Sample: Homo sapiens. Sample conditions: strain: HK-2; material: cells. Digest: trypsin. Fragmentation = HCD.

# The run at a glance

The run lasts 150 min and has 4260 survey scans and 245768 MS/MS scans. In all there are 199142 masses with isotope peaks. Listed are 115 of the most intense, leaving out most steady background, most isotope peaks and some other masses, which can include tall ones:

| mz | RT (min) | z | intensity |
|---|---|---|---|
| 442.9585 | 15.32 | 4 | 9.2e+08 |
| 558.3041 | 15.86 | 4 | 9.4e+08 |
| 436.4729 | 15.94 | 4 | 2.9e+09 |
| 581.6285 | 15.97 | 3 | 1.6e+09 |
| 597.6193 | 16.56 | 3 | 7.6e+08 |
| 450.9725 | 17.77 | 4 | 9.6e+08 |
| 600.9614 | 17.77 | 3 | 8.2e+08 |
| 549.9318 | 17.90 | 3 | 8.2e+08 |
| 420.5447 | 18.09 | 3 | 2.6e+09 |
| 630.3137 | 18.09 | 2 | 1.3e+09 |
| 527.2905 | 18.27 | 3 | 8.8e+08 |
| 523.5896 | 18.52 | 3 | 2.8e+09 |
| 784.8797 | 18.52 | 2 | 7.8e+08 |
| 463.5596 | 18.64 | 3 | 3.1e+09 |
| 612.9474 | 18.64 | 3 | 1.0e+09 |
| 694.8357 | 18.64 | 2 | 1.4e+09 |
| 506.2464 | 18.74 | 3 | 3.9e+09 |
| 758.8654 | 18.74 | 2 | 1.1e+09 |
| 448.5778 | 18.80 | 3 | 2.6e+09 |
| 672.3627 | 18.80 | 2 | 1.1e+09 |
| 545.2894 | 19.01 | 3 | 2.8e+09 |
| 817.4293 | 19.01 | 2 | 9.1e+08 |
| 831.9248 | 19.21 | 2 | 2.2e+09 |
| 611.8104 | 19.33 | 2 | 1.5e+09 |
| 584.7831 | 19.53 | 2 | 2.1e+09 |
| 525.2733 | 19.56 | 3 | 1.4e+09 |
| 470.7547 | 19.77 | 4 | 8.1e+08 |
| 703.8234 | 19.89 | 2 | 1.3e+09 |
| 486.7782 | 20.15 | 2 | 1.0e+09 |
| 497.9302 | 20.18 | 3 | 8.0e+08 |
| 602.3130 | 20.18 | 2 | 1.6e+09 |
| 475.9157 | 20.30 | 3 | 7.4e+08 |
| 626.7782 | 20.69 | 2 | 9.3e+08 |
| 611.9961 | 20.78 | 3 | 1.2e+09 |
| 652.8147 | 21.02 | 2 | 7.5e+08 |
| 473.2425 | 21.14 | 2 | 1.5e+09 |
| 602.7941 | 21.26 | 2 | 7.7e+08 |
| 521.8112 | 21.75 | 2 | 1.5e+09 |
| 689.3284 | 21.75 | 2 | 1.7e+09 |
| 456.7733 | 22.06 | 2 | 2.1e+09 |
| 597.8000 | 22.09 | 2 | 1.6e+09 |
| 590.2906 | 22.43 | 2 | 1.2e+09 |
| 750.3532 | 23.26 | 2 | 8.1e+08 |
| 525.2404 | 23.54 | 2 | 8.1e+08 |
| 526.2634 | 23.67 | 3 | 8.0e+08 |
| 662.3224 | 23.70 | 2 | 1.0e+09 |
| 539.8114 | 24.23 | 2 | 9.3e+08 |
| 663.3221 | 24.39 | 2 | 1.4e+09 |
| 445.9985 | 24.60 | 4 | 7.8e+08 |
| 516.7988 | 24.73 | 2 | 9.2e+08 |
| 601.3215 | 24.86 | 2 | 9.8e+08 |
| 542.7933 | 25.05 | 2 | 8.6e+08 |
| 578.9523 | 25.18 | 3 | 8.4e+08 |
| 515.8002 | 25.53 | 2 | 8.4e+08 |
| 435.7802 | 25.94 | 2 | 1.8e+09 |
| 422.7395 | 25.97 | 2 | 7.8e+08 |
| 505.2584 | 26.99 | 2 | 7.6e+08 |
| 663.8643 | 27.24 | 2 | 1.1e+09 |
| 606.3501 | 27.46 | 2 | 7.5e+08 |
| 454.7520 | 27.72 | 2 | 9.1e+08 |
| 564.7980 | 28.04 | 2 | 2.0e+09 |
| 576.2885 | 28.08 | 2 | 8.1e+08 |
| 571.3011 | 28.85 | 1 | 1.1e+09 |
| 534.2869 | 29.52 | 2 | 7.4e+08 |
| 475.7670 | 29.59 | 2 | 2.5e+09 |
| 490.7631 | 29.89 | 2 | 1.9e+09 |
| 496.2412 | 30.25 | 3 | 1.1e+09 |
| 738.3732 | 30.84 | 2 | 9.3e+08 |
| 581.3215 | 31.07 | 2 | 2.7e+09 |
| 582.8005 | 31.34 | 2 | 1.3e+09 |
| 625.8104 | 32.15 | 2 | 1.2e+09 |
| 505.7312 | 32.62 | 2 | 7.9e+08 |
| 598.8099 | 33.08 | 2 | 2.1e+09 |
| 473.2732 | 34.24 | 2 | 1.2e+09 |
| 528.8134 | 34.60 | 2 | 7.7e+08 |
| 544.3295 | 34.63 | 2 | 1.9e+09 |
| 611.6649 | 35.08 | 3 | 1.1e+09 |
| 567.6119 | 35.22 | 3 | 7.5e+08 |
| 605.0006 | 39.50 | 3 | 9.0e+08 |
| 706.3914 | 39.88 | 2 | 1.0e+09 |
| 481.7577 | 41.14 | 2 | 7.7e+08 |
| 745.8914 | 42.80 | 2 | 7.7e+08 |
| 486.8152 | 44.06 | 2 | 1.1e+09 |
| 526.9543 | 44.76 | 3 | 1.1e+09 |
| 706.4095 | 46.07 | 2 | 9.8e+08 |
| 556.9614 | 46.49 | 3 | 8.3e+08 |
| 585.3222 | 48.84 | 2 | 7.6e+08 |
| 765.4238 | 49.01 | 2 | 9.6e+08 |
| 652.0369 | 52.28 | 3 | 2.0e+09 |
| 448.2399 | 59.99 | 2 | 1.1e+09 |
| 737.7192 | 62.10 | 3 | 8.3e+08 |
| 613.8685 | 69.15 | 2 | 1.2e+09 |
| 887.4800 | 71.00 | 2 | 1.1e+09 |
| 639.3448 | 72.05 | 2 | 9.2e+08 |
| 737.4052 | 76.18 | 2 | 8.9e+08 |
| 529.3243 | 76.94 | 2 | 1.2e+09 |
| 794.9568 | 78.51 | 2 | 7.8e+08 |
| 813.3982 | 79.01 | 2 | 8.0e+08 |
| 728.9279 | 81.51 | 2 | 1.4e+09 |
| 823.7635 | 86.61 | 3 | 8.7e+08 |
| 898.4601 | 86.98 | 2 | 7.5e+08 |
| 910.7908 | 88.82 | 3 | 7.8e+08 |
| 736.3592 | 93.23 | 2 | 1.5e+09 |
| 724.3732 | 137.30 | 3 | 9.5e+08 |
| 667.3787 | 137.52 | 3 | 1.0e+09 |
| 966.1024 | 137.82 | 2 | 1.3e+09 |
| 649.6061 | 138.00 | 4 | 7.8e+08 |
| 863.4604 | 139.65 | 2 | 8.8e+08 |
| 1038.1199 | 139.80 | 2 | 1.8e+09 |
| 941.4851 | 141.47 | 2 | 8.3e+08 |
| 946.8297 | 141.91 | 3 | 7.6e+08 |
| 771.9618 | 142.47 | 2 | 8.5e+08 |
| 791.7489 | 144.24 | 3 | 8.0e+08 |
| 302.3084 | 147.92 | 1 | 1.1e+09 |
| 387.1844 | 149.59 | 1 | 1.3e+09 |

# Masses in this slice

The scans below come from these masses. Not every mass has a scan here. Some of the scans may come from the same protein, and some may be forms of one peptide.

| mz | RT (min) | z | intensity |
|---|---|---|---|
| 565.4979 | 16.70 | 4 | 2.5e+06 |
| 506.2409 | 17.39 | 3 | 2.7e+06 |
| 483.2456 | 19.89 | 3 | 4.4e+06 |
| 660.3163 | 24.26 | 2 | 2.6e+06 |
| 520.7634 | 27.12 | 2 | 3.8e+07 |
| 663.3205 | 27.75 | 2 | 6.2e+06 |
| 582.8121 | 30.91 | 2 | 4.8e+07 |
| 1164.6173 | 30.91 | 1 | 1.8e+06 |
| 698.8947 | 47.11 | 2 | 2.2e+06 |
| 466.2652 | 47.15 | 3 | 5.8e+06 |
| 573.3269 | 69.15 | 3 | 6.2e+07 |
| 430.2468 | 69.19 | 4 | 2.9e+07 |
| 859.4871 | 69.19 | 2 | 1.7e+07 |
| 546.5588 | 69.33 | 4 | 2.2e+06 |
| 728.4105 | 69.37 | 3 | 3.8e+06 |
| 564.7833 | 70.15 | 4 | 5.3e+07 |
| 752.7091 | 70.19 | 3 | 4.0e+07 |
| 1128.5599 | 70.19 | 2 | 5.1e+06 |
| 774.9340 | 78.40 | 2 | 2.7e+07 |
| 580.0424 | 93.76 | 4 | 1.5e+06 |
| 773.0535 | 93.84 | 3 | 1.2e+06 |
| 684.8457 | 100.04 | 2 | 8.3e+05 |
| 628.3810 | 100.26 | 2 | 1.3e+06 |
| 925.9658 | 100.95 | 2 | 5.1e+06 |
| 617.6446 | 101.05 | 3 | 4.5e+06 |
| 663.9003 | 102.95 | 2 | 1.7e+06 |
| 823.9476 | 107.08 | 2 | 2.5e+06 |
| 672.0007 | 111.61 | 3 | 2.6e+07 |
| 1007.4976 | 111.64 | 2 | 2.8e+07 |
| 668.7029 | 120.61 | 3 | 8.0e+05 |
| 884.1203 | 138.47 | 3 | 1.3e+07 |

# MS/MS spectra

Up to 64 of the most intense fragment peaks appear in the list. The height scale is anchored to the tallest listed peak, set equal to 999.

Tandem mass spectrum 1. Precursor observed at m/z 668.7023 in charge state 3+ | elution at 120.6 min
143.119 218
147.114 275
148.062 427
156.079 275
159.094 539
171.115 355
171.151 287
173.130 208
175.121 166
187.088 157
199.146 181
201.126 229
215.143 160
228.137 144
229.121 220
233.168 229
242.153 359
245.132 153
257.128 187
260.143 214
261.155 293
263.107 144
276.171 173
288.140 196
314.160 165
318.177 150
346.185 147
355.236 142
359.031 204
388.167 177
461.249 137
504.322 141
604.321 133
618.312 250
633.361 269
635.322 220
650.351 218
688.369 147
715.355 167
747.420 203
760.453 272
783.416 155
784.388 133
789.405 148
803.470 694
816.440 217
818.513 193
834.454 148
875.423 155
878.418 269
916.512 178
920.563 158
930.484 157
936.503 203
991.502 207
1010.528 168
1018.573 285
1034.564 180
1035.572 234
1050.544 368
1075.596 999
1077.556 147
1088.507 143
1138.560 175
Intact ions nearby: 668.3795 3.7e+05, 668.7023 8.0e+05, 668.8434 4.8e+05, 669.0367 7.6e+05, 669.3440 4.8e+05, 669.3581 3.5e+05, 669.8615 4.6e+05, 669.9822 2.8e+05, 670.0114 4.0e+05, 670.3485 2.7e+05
Peak annotations:
  504.322 y4
  633.361 y5 +E
  803.470 y7 +GL
  199.146 b2 +VV
  461.249 b4 +DF
  875.423 b8
  171.151 a2
Interpretation: VVDFIDEGVNIGLEVKSK(+43.01), speculative; VVDFIDEGVNIGLEVK(+43.01)SK, speculative

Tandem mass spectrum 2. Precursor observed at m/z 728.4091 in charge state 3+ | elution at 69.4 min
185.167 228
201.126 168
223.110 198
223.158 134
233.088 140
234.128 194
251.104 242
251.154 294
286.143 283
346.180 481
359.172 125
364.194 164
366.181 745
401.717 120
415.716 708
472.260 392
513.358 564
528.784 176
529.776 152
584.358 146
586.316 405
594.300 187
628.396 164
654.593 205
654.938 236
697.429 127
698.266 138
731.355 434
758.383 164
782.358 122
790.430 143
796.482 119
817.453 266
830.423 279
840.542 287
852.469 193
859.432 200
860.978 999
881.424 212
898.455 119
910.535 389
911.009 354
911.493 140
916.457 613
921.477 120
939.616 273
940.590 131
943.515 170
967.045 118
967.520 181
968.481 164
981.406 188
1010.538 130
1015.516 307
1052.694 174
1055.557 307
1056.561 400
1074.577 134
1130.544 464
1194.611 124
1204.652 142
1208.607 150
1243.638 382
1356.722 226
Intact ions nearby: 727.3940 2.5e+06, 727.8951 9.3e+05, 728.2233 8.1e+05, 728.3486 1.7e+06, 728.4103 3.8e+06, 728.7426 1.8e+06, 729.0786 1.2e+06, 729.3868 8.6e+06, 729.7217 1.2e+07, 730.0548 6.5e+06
Peak annotations:
  513.358 y4
  628.396 y5 +D
  840.542 y7 +LV
  939.616 y8 +V
  1052.694 y9 +L
  817.453 y15++
  860.978 y16++ +S
  967.045 y18++ +LV
  251.104 b2 +YS
  364.194 b3 +L
  852.469 y16-NH3++
  233.088 b2-H2O
  346.180 b3-H2O
  1010.538 b19-NH3++
  223.110 a2
Interpretation: YSLVSGGTDNHLVLVDLRPK, good

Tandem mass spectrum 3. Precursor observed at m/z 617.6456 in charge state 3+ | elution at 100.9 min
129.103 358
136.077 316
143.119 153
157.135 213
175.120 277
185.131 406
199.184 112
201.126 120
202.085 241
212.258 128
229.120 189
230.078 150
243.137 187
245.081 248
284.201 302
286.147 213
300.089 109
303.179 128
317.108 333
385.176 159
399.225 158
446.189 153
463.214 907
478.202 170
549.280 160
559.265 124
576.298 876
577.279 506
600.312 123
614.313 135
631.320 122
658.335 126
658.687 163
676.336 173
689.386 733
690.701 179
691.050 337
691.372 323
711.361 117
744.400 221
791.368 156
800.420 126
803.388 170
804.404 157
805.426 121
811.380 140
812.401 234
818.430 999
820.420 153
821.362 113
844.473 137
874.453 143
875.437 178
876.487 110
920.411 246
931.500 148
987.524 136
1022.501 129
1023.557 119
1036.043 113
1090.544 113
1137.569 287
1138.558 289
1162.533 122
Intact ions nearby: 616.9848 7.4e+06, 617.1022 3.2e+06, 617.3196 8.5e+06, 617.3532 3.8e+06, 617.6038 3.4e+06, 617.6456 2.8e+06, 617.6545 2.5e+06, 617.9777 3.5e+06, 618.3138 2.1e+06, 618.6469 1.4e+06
Peak annotations:
  175.120 y1 +R
  303.179 y2 +Q
  463.214 y3 +C(+57.02)
  576.298 y4 +L
  689.386 y5 +L
  818.430 y6 +E
  931.500 y7 +I
  478.202 b5
  577.279 b6 +V
  676.336 b7 +V
  791.368 b8 +D
  920.411 b9 +E
  1162.533 b11 +IE
  446.189 y3-NH3
  559.265 y4-NH3
  800.420 y6-H2O
  658.335 b7-H2O
  136.077 immonium Y
Interpretation: YGGAEVVDEIELLC(+57.02)QR, firm

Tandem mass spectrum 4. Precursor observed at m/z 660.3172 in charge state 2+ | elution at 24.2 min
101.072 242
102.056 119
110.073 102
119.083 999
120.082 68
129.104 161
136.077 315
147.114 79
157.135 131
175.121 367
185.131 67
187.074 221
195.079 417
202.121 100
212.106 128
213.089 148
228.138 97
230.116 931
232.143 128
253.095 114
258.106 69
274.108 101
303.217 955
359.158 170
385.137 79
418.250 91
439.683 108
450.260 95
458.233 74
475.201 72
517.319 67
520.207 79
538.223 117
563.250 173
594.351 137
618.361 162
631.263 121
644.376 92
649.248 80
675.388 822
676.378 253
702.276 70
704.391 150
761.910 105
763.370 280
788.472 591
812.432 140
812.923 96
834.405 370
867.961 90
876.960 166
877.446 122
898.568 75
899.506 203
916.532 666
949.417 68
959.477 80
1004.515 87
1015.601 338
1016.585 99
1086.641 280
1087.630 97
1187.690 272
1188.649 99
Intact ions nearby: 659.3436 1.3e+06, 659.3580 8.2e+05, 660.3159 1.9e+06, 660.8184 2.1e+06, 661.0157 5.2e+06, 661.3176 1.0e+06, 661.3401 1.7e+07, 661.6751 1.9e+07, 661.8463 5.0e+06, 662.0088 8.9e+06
Peak annotations:
  175.121 y1 +R
  232.143 y2 +G
  563.250 y5 +SED
  763.370 y7 +SL
  834.405 y8 +A
  1004.515 y10 +GL
  187.074 b2 +AD
  102.056 immonium E
Interpretation: ADEGLASLSEDGR, good

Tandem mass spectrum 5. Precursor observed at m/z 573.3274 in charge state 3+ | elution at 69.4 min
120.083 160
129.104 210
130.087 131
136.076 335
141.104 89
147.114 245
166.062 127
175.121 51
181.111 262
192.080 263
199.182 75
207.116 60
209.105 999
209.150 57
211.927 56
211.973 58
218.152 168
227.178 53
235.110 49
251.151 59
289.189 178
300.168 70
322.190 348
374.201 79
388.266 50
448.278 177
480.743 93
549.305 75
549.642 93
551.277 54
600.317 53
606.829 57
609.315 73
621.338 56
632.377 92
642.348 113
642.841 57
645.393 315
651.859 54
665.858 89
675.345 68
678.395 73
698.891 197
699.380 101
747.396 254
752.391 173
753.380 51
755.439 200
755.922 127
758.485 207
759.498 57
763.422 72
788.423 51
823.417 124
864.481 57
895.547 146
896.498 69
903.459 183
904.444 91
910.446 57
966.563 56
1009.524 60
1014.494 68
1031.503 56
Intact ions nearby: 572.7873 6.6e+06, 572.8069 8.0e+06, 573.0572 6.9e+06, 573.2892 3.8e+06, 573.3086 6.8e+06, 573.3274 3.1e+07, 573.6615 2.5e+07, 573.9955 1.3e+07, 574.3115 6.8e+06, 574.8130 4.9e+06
Peak annotations:
  147.114 y1 +K
  218.152 y2 +A
  289.189 y3 +A
  388.266 y4 +V
  645.393 y7 +SGL
  758.485 y8 +I
  895.547 y9 +H
  448.278 y9++
  606.829 y12++ +DMA
  642.348 y13++ +A
  698.891 y14++ +L
  755.439 y15++ +L
  549.642 y16+++ +H
  209.105 b2 +AH
  322.190 b3 +L
  621.338 b6 +LAD
  752.391 b7 +M
  823.417 b8 +A
  480.743 b9++ +H
  609.315 b12++ +ISG
  665.858 b13++ +L
  129.104 y1-H2O
  130.087 y1-NH3
  600.317 b12-H2O++
  181.111 a2
  199.182 LL-CO internal
  227.178 LL internal
  251.151 HL internal
Interpretation: AHLLADMAHISGLVAAK, firm

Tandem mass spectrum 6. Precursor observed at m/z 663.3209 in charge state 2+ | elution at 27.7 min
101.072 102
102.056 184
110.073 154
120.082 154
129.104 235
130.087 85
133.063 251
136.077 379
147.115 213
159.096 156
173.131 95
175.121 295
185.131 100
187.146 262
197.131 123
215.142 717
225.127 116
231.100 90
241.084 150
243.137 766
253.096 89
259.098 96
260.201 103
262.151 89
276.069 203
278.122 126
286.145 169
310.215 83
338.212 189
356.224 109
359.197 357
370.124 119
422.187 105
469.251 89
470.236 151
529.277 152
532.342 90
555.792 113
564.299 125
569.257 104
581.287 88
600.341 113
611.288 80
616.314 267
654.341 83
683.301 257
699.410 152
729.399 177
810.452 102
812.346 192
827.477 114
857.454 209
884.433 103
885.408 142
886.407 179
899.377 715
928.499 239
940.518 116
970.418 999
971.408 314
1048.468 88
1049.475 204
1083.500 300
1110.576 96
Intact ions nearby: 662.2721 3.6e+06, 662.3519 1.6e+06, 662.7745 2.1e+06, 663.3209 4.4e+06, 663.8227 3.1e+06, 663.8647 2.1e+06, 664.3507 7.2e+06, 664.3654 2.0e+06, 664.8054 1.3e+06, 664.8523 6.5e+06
Peak annotations:
  175.121 y1 +R
  262.151 y2 +S
  422.187 y3 +C(+57.02)
  569.257 y4 +F
  683.301 y5 +N
  812.346 y6 +E
  899.377 y7 +S
  970.418 y8 +A
  1083.500 y9 +I
  243.137 b2 +EL
  356.224 b3 +I
  225.127 b2-H2O
  338.212 b3-H2O
  102.056 a1
  215.142 a2
  185.131 IA internal
  120.082 immonium F
Interpretation: ELIASENFC(+57.02)SR, firm

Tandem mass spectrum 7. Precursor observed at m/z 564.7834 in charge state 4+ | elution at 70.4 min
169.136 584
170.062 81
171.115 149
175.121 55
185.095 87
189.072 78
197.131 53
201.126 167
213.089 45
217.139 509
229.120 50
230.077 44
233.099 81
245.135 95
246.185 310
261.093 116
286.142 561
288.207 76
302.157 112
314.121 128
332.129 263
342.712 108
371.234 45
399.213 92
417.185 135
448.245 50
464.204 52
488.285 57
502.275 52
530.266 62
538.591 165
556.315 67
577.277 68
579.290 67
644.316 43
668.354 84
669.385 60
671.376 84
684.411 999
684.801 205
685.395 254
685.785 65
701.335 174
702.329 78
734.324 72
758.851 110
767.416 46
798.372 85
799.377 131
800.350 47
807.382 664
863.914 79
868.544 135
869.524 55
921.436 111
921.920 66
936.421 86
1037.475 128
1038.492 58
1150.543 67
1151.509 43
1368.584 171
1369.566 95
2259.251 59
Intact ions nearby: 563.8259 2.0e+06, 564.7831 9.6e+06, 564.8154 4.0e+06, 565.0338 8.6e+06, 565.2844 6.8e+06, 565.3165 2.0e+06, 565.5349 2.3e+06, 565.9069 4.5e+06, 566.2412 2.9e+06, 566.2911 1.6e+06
Peak annotations:
  246.185 y2 +VK
  448.245 y4 +SD
  579.290 y5 +M
  799.377 y7 +GY
  936.421 y8 +H
  1037.475 y9 +T
  1150.543 y10 +L
  644.316 y11++ +H
  701.335 y13++ +GG
  758.851 y14++ +D
  807.382 y15++ +P
  538.591 y15+++
  863.914 y16++ +L
  921.436 y17++ +D
  245.135 b2 +IM
  302.157 b3 +G
  530.266 b5 +LD
  798.372 y15-H2O++
  217.139 a2
  502.275 a5
  230.077 DGG internal
  286.142 GLD internal
  417.185 MGLD internal
  577.277 PDGGHL internal
Interpretation: IMGLDLPDGGHLTHGYMSDVK, firm

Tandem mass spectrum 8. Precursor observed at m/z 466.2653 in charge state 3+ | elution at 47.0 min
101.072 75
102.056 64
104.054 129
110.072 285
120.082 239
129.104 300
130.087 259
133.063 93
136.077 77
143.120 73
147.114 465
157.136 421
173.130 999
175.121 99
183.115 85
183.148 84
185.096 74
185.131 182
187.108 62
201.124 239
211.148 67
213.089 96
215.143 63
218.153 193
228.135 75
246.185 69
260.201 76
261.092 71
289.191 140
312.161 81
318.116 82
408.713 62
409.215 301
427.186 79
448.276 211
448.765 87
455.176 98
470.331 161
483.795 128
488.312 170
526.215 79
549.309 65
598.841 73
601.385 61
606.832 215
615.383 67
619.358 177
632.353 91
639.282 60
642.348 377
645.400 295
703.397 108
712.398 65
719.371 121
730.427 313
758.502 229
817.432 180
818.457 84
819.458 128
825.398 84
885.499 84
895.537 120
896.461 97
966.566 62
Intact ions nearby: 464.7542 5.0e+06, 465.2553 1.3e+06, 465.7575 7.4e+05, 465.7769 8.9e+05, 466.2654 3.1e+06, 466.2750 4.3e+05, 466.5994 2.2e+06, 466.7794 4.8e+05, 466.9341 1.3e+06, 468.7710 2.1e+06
Compared with scan 5, the neutral mass is about 321.19 Da lighter. Recurring here: scan 5's y1, y2, y3, y7, y9, y9++, y12++ and y13++.
Peak annotations:
  147.114 y1 +K
  218.153 y2 +A
  289.191 y3 +A
  645.400 y7
  895.537 y9 +HI
  448.276 y9++
  483.795 y10++ +A
  549.309 y11++ +M
  606.832 y12++ +D
  642.348 y13++ +A
  185.131 b2 +LA
  129.104 y1-H2O
  130.087 y1-NH3
  201.124 y2-NH3
  157.136 a2
  318.116 ADM internal
  455.176 DMAH internal
  104.054 immonium M
  110.072 immonium H
Interpretation: LADMAHISGLVAAK, firm

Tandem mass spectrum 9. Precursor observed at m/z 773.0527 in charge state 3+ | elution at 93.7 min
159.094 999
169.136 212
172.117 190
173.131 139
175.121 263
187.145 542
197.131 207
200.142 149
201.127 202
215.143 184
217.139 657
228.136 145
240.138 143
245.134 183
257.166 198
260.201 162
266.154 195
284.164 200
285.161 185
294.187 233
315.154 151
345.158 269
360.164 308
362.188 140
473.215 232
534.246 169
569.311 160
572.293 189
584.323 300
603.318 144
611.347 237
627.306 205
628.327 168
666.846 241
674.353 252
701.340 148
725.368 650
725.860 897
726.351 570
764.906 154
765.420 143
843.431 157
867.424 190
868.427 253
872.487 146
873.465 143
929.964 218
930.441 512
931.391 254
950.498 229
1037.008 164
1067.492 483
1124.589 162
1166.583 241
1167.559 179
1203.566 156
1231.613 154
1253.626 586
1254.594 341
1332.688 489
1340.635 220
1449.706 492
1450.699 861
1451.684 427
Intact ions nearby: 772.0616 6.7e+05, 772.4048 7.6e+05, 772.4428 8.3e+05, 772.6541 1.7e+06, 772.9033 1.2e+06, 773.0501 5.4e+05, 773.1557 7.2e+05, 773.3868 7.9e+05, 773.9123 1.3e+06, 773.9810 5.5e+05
Peak annotations:
  260.201 y2 +IK
  569.311 y5 +HGD
  285.161 y5++
  1203.566 y10
  1340.635 y11 +H
  929.964 y15++
  1037.008 y17++ +DV
  245.134 b2 +ML
  360.164 b3 +D
  217.139 a2
Interpretation: MLDVLEYIHENEYVHGDIK, good

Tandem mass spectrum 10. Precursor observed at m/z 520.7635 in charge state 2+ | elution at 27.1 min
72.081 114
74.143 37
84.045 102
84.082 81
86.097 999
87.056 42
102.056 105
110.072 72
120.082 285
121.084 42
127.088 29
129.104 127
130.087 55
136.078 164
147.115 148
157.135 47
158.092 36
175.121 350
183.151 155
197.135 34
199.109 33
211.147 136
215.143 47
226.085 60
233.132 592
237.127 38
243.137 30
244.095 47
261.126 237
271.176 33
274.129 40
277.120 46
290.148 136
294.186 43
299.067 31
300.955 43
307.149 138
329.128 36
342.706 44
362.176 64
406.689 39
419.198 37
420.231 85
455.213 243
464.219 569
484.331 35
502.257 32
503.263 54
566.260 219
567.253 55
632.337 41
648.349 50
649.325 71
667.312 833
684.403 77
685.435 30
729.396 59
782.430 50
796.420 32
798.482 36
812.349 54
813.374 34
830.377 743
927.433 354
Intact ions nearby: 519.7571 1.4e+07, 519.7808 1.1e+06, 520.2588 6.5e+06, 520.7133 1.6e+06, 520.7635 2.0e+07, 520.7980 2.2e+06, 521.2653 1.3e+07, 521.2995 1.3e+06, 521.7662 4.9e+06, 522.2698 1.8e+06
Peak annotations:
  175.121 y1 +R
  290.148 y2 +D
  419.198 y3 +E
  566.260 y4 +F
  667.312 y5 +T
  830.377 y6 +Y
  927.433 y7 +P
  464.219 y7++
  211.147 b2 +IP
  158.092 y1-NH3
  406.689 y6-H2O++
  455.213 y7-H2O++
  183.151 a2
  233.132 PY-CO internal
  261.126 PY internal
  277.120 FE internal
  362.176 PYT internal
  84.045 immonium E-H2O
  86.097 immonium L/I
  102.056 immonium E
  120.082 immonium F
  136.078 immonium Y
  121.084 immonium F isotope
Interpretation: IPYTFEDR, firm

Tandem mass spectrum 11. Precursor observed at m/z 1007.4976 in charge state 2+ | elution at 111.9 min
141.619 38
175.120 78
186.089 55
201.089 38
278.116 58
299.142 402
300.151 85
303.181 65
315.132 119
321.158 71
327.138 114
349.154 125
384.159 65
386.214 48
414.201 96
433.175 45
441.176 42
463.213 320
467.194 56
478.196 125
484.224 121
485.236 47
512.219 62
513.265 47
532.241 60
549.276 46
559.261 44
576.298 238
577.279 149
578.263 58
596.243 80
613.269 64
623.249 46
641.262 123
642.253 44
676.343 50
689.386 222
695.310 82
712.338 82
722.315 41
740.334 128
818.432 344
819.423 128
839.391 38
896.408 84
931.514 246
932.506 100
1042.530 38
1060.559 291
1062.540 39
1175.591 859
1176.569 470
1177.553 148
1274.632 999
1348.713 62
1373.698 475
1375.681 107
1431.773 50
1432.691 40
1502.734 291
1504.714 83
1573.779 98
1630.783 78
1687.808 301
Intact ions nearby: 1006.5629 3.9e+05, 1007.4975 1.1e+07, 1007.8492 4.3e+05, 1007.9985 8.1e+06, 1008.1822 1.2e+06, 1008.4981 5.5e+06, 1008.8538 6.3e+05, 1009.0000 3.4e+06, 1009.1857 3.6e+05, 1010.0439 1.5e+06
Relative to scan 3, the neutral mass is about 163.07 Da heavier. The peaks in common include scan 3's y1, y2, y3, y4, y5, y6 and y7. Shifted by that mass: that scan's b5 to 641.262 (b6 here), b6 to 740.334 (b7 here), b7 to 839.391 (b8 here).
Peak annotations:
  175.120 y1 +R
  303.181 y2 +Q
  463.213 y3 +C(+57.02)
  576.298 y4 +L
  689.386 y5 +L
  818.432 y6 +E
  931.514 y7 +I
  1060.559 y8 +E
  1175.591 y9 +D
  1274.632 y10 +V
  1373.698 y11 +V
  1502.734 y12 +E
  1573.779 y13 +A
  1687.808 y15 +GG
  327.138 b2 +YY
  384.159 b3 +G
  441.176 b4 +G
  512.219 b5 +A
  641.262 b6 +E
  740.334 b7 +V
  839.391 b8 +V
  559.261 y4-NH3
  1042.530 y8-H2O
  623.249 b6-H2O
  722.315 b7-H2O
  299.142 a2
  484.224 a5
  613.269 a6
  712.338 a7
  186.089 GGA internal
  201.089 AE internal
  278.116 YGG internal
  315.132 GGAE internal
  349.154 YGGA internal
Interpretation: YYGGAEVVDEIELLC(+57.02)QR, firm

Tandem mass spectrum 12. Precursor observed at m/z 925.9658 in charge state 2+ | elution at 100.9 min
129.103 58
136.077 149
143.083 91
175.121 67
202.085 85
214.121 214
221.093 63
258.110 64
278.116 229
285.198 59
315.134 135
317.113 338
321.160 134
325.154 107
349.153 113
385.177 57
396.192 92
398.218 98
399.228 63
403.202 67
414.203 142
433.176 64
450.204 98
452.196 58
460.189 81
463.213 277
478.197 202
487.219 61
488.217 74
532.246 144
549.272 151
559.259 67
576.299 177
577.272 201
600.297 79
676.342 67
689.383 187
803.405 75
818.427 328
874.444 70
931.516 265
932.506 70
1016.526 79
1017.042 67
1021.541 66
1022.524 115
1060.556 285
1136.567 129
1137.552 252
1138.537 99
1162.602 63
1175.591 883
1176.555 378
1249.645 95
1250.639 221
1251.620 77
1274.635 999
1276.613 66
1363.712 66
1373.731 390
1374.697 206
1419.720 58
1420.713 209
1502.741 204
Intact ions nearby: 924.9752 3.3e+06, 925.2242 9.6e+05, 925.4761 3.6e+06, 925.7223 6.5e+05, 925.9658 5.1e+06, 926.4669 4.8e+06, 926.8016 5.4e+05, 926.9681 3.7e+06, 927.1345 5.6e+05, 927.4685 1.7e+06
The same neutral mass as scan 3, at another charge and at about the same time. Shared peaks include scan 3's b6, b7, y1, y3, y4, y5, y6 and y7.
Peak annotations:
  175.121 y1 +R
  463.213 y3 +C(+57.02)Q
  576.299 y4 +L
  689.383 y5 +L
  818.427 y6 +E
  931.516 y7 +I
  1060.556 y8 +E
  1175.591 y9 +D
  1274.635 y10 +V
  1373.731 y11 +V
  1502.741 y12 +E
  221.093 b2 +YG
  278.116 b3 +G
  349.153 b4 +A
  478.197 b5 +E
  577.272 b6 +V
  676.342 b7 +V
  460.189 b5-H2O
  559.259 b6-H2O
  321.160 a4
  450.204 a5
  549.272 a6
  258.110 GAE internal
  315.134 GGAE internal
  399.228 AEVV internal
  136.077 immonium Y
Interpretation: YGGAEVVDEIELLC(+57.02)QR, firm

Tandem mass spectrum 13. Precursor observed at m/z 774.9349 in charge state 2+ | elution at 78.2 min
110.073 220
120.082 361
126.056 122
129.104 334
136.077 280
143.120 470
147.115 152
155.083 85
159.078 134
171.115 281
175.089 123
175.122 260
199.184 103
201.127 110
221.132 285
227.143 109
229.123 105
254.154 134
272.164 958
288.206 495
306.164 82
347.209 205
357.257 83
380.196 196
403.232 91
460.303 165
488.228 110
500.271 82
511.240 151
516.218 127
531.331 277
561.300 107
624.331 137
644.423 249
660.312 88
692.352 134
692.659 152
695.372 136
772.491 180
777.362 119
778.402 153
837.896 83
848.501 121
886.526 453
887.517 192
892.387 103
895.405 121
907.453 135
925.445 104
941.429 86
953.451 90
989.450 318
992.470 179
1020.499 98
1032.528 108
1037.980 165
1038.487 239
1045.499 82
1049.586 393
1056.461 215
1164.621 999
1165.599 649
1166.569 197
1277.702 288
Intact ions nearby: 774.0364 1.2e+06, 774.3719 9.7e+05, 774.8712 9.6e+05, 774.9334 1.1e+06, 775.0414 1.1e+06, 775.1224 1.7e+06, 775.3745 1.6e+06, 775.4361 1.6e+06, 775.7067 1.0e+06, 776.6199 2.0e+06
Peak annotations:
  175.122 y1 +R
  347.209 y3 +TA
  531.331 y5 +AL
  644.423 y6 +L
  886.526 y8 +NQ
  1049.586 y9 +Y
  1164.621 y10 +D
  1277.702 y11 +I
  159.078 b2 +TG
  272.164 b3 +L
  500.271 b5 +ID
  254.154 b3-H2O
  136.077 immonium Y
Interpretation: TGLIDYNQLALTAR, firm

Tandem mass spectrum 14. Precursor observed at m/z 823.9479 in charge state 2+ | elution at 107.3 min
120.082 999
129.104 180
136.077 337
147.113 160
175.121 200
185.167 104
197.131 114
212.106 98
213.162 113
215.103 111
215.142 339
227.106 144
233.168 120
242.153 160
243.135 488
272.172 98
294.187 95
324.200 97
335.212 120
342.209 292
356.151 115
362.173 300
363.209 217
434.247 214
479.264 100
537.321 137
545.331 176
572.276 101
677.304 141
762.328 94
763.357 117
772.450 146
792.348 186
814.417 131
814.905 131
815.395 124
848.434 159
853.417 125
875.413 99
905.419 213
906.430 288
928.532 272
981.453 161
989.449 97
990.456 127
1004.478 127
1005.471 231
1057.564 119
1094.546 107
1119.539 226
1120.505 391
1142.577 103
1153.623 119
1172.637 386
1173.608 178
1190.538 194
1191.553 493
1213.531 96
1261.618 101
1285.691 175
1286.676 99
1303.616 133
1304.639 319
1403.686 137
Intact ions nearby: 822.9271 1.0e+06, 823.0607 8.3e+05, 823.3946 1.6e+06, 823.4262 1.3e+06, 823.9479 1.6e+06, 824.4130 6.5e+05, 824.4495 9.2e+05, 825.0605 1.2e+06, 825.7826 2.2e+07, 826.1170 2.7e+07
Peak annotations:
  147.113 y1 +K
  545.331 y5
  772.450 y7 +NI
  928.532 y9 +GV
  1172.637 y11 +DE
  1285.691 y12 +I
  215.103 b2 +VD
  362.173 b3 +F
  875.413 b8
  989.449 b9 +N
  129.104 y1-H2O
  572.276 b5-H2O
  120.082 immonium F
Interpretation: VDFIDEGVNIGLEVK, firm

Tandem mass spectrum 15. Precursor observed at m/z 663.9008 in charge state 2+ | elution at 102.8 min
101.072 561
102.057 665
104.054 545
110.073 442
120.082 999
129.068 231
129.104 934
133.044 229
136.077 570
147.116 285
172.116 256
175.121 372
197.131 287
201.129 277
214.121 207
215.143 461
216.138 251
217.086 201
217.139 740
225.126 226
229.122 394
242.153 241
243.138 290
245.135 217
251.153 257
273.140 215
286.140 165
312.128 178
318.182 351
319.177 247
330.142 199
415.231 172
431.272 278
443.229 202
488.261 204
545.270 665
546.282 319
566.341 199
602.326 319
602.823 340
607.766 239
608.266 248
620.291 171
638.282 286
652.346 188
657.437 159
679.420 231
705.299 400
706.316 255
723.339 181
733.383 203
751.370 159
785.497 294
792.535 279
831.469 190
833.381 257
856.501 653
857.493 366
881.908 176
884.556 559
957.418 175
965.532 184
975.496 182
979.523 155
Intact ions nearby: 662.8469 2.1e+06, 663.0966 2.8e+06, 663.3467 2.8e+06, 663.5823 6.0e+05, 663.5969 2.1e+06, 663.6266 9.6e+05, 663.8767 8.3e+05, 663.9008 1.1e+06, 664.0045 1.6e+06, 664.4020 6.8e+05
Peak annotations:
  147.116 y1 +K
  318.182 y3 +GN
  431.272 y4 +I
  657.437 y6 +LL
  785.497 y7 +Q
  884.556 y8 +V
  129.068 b2 +AG
  330.142 b4 +SN
  443.229 b5 +I
  129.104 y1-H2O
  652.346 b7-H2O
  101.072 a2
Interpretation: AGSNIVQLLIGNK, good

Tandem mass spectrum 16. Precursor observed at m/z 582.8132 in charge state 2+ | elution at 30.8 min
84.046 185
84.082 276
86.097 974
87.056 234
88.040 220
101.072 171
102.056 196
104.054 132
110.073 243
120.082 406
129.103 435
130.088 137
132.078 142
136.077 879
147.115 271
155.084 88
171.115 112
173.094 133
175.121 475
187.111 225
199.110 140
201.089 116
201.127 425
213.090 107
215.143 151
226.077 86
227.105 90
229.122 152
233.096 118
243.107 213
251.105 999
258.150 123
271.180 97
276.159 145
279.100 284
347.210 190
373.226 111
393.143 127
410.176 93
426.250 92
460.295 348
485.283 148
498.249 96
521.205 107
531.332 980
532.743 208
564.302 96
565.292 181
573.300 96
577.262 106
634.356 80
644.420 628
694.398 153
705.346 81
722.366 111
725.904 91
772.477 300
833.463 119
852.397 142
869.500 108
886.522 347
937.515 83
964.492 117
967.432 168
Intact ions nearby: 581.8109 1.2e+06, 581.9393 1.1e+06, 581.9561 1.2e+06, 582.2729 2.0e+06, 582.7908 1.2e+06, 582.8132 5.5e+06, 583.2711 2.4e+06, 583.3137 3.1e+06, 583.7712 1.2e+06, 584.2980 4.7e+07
Compared with scan 13, this peptide measures about 384.24 Da lighter. Shared peaks include scan 13's y1, y3, y5, y6 and y8.
Peak annotations:
  175.121 y1 +R
  347.210 y3 +TA
  460.295 y4 +L
  531.332 y5 +A
  644.420 y6 +L
  772.477 y7 +Q
  886.522 y8 +N
  279.100 b2 +DY
  393.143 b3 +N
  521.205 b4 +Q
  869.500 y8-NH3
  88.040 a1
  251.105 a2
  155.084 TA-H2O internal
  173.094 TA internal
  215.143 LT internal
  84.046 immonium Q-NH3
  86.097 immonium L/I
  87.056 immonium N
  101.072 immonium Q
  136.077 immonium Y
Interpretation: DYNQLALTAR, firm

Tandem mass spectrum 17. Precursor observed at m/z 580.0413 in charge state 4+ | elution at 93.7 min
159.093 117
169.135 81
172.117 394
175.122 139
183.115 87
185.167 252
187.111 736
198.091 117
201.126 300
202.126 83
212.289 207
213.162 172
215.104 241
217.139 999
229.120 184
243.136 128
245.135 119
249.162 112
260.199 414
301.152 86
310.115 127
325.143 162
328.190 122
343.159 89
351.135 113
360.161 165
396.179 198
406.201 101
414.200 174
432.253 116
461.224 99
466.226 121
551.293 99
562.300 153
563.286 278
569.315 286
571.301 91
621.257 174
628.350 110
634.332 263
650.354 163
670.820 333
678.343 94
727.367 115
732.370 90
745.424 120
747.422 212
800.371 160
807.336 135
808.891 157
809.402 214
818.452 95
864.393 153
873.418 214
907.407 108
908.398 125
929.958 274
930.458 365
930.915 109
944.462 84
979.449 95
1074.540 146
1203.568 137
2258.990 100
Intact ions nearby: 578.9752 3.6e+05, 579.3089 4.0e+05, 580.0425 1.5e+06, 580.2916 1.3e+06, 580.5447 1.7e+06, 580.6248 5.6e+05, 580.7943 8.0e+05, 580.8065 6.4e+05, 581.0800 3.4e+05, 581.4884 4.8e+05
Same neutral mass as scan 9, at another charge and at about the same time. Recurring here: that scan's b2, b3, y2, y5, y10 and y15++.
Peak annotations:
  260.199 y2 +IK
  432.253 y4 +GD
  569.315 y5 +H
  1074.540 y9
  1203.568 y10 +E
  670.820 y11++ +H
  727.367 y12++ +I
  808.891 y13++ +Y
  873.418 y14++ +E
  929.958 y15++ +L
  245.135 b2 +ML
  360.161 b3 +D
  551.293 y5-H2O
  650.354 y6-H2O
  800.371 y13-NH3++
  864.393 y14-H2O++
  217.139 a2
  310.115 HGD internal
  328.190 LDV internal
  406.201 LEY internal
  930.458 y15++ isotope
Interpretation: MLDVLEYIHENEYVHGDIK, firm

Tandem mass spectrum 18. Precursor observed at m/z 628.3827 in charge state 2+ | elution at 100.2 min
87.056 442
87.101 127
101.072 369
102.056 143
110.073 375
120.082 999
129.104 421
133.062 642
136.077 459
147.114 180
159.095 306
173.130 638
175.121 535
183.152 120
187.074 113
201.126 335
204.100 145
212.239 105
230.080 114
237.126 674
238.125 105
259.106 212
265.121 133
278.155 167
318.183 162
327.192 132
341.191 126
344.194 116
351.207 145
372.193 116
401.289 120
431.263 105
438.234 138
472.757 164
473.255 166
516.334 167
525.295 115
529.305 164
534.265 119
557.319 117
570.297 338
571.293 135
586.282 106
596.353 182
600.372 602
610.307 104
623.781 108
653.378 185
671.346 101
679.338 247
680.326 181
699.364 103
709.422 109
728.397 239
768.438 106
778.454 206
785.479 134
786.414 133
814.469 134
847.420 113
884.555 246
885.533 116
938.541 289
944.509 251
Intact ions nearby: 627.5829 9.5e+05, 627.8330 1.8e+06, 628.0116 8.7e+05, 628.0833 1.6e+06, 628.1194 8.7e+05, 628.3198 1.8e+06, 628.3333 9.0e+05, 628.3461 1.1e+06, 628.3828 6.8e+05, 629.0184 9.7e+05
Peak annotations:
  147.114 y1 +K
  318.183 y3 +GN
  431.263 y4 +I
  785.479 y7 +QLL
  884.555 y8 +V
  259.106 b3 +GSN
  372.193 b4 +I
  129.104 y1-H2O
  344.194 a4
  87.056 immonium N
  101.072 immonium Q
Interpretation: GSNIVQLLIGNK, tentative

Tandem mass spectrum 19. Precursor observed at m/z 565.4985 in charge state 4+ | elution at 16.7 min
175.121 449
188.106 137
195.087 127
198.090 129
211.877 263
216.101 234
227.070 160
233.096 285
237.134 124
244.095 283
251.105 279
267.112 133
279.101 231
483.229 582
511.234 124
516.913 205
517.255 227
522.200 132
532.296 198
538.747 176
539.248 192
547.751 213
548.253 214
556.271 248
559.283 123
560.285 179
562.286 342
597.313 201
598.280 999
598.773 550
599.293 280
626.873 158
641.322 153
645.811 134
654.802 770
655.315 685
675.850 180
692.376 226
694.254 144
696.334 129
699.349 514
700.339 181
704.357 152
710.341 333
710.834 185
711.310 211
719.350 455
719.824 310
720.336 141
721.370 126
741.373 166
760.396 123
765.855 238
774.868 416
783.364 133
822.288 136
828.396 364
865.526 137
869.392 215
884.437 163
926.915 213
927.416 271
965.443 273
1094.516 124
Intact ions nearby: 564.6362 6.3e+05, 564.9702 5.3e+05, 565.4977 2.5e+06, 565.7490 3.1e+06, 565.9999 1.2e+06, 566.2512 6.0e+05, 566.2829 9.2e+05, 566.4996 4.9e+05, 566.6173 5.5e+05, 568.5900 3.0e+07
Peak annotations:
  175.121 y1 +R
  562.286 y4 +QQM
  699.349 y5 +H
  828.396 y6 +E
  965.443 y7 +H
  483.229 y7++
  1094.516 y8 +E
  547.751 y8++
  598.280 y9++ +T
  654.802 y10++ +L
  719.350 y11++ +E
  783.364 y12++ +Q
  869.392 y14++ +GD
  926.915 y15++ +D
  279.101 b2 +YD
  522.200 b4 +QD
  694.254 b6 +GD
  822.288 b7 +Q
  538.747 y8-H2O++
  539.248 y8-NH3++
  645.811 y10-H2O++
  710.341 y11-H2O++
  710.834 y11-NH3++
  774.868 y12-NH3++
  251.105 a2
  548.253 y8++ isotope
  927.416 y15++ isotope
Interpretation: YDQDGDQELTEHEHQQMR, firm

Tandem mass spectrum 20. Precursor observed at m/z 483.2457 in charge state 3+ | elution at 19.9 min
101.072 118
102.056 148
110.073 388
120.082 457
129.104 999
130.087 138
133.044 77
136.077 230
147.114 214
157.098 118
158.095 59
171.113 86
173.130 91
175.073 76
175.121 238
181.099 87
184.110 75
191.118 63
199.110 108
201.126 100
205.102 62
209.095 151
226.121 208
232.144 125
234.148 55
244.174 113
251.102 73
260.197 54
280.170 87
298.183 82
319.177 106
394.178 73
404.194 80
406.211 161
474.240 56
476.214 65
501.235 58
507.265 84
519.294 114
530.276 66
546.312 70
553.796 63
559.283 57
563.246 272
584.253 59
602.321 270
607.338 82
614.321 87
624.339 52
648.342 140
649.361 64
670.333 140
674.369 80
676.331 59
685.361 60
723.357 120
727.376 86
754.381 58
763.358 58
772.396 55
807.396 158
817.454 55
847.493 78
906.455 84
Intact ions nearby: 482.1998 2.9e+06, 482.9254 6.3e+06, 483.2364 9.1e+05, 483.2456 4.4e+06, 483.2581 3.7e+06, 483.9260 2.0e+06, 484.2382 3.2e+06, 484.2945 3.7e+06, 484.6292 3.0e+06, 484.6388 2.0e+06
Compared with scan 4, this peptide measures about 128.10 Da heavier. The peaks in common include that scan's y1, y2, y5 and y7.
Peak annotations:
  175.121 y1 +R
  232.144 y2 +G
  476.214 y4 +ED
  563.246 y5 +S
  676.331 y6 +L
  763.358 y7 +S
  474.240 y9++ +LA
  501.235 b5
  614.321 b6 +L
  685.361 b7 +A
  772.396 b8 +S
  158.095 y1-NH3
  754.381 b8-H2O
  102.056 immonium E
Interpretation: KADEGLASLSEDGR, firm

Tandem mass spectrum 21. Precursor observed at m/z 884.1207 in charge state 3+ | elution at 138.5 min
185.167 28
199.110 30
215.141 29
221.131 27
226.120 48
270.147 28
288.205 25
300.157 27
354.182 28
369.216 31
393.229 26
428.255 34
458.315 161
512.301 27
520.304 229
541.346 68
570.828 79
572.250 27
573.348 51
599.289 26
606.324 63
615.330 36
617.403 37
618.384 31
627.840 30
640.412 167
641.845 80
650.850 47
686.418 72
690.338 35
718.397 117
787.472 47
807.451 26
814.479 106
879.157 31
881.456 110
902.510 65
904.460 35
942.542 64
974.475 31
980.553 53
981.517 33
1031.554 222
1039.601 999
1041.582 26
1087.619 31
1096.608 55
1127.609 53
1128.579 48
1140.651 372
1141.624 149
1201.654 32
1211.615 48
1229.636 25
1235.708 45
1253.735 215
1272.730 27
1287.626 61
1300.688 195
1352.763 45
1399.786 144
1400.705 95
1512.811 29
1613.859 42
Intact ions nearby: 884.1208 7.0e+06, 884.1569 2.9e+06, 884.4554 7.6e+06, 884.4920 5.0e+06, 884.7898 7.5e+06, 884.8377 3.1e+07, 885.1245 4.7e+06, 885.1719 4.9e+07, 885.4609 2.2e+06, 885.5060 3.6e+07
Peak annotations: no assignments
Interpretation: unassigned

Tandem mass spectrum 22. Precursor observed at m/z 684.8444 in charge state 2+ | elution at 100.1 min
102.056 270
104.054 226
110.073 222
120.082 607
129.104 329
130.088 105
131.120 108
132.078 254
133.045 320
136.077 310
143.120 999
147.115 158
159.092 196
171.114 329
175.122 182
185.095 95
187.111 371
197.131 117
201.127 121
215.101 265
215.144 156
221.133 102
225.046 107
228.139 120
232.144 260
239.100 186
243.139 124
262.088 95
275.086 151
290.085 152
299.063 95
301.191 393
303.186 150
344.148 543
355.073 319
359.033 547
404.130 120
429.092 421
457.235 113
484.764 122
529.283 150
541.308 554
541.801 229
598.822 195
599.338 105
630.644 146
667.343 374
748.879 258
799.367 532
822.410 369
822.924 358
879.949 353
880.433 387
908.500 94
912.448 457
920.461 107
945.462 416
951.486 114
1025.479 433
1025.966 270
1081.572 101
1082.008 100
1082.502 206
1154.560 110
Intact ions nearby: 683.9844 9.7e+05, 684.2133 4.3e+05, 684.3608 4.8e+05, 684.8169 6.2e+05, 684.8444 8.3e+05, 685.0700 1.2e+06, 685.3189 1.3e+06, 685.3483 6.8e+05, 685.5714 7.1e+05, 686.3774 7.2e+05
Peak annotations:
  175.122 y1 +R
  799.367 y6
  912.448 y7 +L
  1154.560 y9 +EI
  215.101 b2 +DV
  344.148 b3 +E
  457.235 b4 +I
  187.111 a2
  102.056 immonium E
  104.054 immonium M
  133.045 immonium C(cam)
  136.077 immonium Y
Interpretation: DVEILGYC(+57.02)MLR, firm

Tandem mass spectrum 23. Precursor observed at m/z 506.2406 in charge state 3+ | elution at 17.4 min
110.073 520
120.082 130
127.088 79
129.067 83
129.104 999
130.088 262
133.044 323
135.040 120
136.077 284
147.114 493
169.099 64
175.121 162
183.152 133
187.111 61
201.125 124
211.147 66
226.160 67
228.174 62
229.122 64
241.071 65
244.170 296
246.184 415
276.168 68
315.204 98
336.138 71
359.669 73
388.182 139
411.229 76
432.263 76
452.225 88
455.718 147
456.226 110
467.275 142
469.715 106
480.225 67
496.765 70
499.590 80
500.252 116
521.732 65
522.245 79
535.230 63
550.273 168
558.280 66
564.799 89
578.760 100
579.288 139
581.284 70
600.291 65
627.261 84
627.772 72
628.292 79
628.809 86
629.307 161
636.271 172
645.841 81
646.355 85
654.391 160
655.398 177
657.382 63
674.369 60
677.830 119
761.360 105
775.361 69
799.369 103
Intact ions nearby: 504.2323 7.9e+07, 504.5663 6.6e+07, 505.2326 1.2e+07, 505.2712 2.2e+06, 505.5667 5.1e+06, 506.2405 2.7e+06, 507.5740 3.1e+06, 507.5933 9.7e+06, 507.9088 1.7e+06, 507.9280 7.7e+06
Relative to scan 7, the neutral mass is about 739.40 Da lighter. Shared peaks include scan 7's y2, y5 and y7.
Peak annotations:
  147.114 y1 +K
  246.184 y2 +V
  579.288 y5 +MSD
  799.369 y7 +GY
  480.225 b5
  359.669 b7++ +TH
  775.361 b8 +G
  388.182 b8++
  469.715 b9++ +Y
  535.230 b10++ +M
  578.760 b11++ +S
  636.271 b12++ +D
  129.104 y1-H2O
  130.088 y1-NH3
  228.174 y2-H2O
  627.261 b12-H2O++
  110.073 immonium H
  136.077 immonium Y
Interpretation: DGGHLTHGYMSDVK, firm

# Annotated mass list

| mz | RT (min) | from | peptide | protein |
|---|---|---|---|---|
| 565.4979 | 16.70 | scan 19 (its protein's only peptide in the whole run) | YDQDGDQELTEHEHQQMR | PKD2 (rests on one peptide) |
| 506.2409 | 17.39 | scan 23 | DGGHLTHGYMSDVK | SHMT2 |
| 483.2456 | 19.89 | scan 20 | KADEGLASLSEDGR | APH1A |
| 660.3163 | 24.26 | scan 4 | ADEGLASLSEDGR | APH1A |
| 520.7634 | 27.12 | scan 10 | IPYTFEDR | SHMT2 |
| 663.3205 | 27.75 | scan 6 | ELIASENFC(+57.02)SR | SHMT2 |
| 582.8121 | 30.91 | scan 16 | DYNQLALTAR | SHMT2 |
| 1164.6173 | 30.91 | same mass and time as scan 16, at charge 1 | DYNQLALTAR | SHMT2 |
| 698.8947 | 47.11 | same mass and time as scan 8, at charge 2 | LADMAHISGLVAAK | SHMT2 |
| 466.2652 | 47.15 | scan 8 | LADMAHISGLVAAK | SHMT2 |
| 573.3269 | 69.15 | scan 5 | AHLLADMAHISGLVAAK | SHMT2 |
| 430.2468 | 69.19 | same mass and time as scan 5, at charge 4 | AHLLADMAHISGLVAAK | SHMT2 |
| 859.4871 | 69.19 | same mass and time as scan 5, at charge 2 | AHLLADMAHISGLVAAK | SHMT2 |
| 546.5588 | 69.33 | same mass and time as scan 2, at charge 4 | YSLVSGGTDNHLVLVDLRPK | SHMT2 |
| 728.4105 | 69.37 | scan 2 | YSLVSGGTDNHLVLVDLRPK | SHMT2 |
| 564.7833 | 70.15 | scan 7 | IMGLDLPDGGHLTHGYMSDVK | SHMT2 |
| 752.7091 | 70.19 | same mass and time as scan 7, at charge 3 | IMGLDLPDGGHLTHGYMSDVK | SHMT2 |
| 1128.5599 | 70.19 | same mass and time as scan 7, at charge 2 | IMGLDLPDGGHLTHGYMSDVK | SHMT2 |
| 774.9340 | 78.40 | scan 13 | TGLIDYNQLALTAR | SHMT2 |
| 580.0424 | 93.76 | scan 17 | MLDVLEYIHENEYVHGDIK | VRK2 |
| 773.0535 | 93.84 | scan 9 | MLDVLEYIHENEYVHGDIK | VRK2 |
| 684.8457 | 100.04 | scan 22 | DVEILGYC(+57.02)MLR | VRK2 |
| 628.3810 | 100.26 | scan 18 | GSNIVQLLIGNK (only a guess) | RAB43, if the peptide is right |
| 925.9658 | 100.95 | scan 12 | YGGAEVVDEIELLC(+57.02)QR | SHMT2 |
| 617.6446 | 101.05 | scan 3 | YGGAEVVDEIELLC(+57.02)QR | SHMT2 |
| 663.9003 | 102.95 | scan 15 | AGSNIVQLLIGNK | RAB43 |
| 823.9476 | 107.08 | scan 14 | VDFIDEGVNIGLEVK | SHMT2 |
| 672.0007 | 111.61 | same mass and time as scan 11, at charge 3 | YYGGAEVVDEIELLC(+57.02)QR | SHMT2 |
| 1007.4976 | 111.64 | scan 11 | YYGGAEVVDEIELLC(+57.02)QR | SHMT2 |
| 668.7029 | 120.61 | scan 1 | VVDFIDEGVNIGLEVKSK(+43.01) (only a guess) | SHMT2, if the peptide is right |
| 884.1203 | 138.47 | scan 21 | no label | - |

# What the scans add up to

- Scans 2, 3, 5, 6, 7, 8, 10, 11, 12, 13, 14, 16 and 23: 12 peptides of Serine hydroxymethyltransferase, mitochondrial (SHMT2, P34897). These scans cover residues 72-82, 105-121, 161-181, 201-214, 246-262, 307-314, 370-389 and 445-459 of its 504 residues. Scan 1 may belong here too.
- Scans 4 and 20: 2 peptides of Gamma-secretase subunit APH-1A (APH1A, Q96BI3). These scans cover residues 96-109 of its 265 residues.
- Scans 9, 17 and 22: 2 peptides of Serine/threonine-protein kinase VRK2 (VRK2, Q86Y07). These scans cover residues 150-168 and 232-242 of its 508 residues.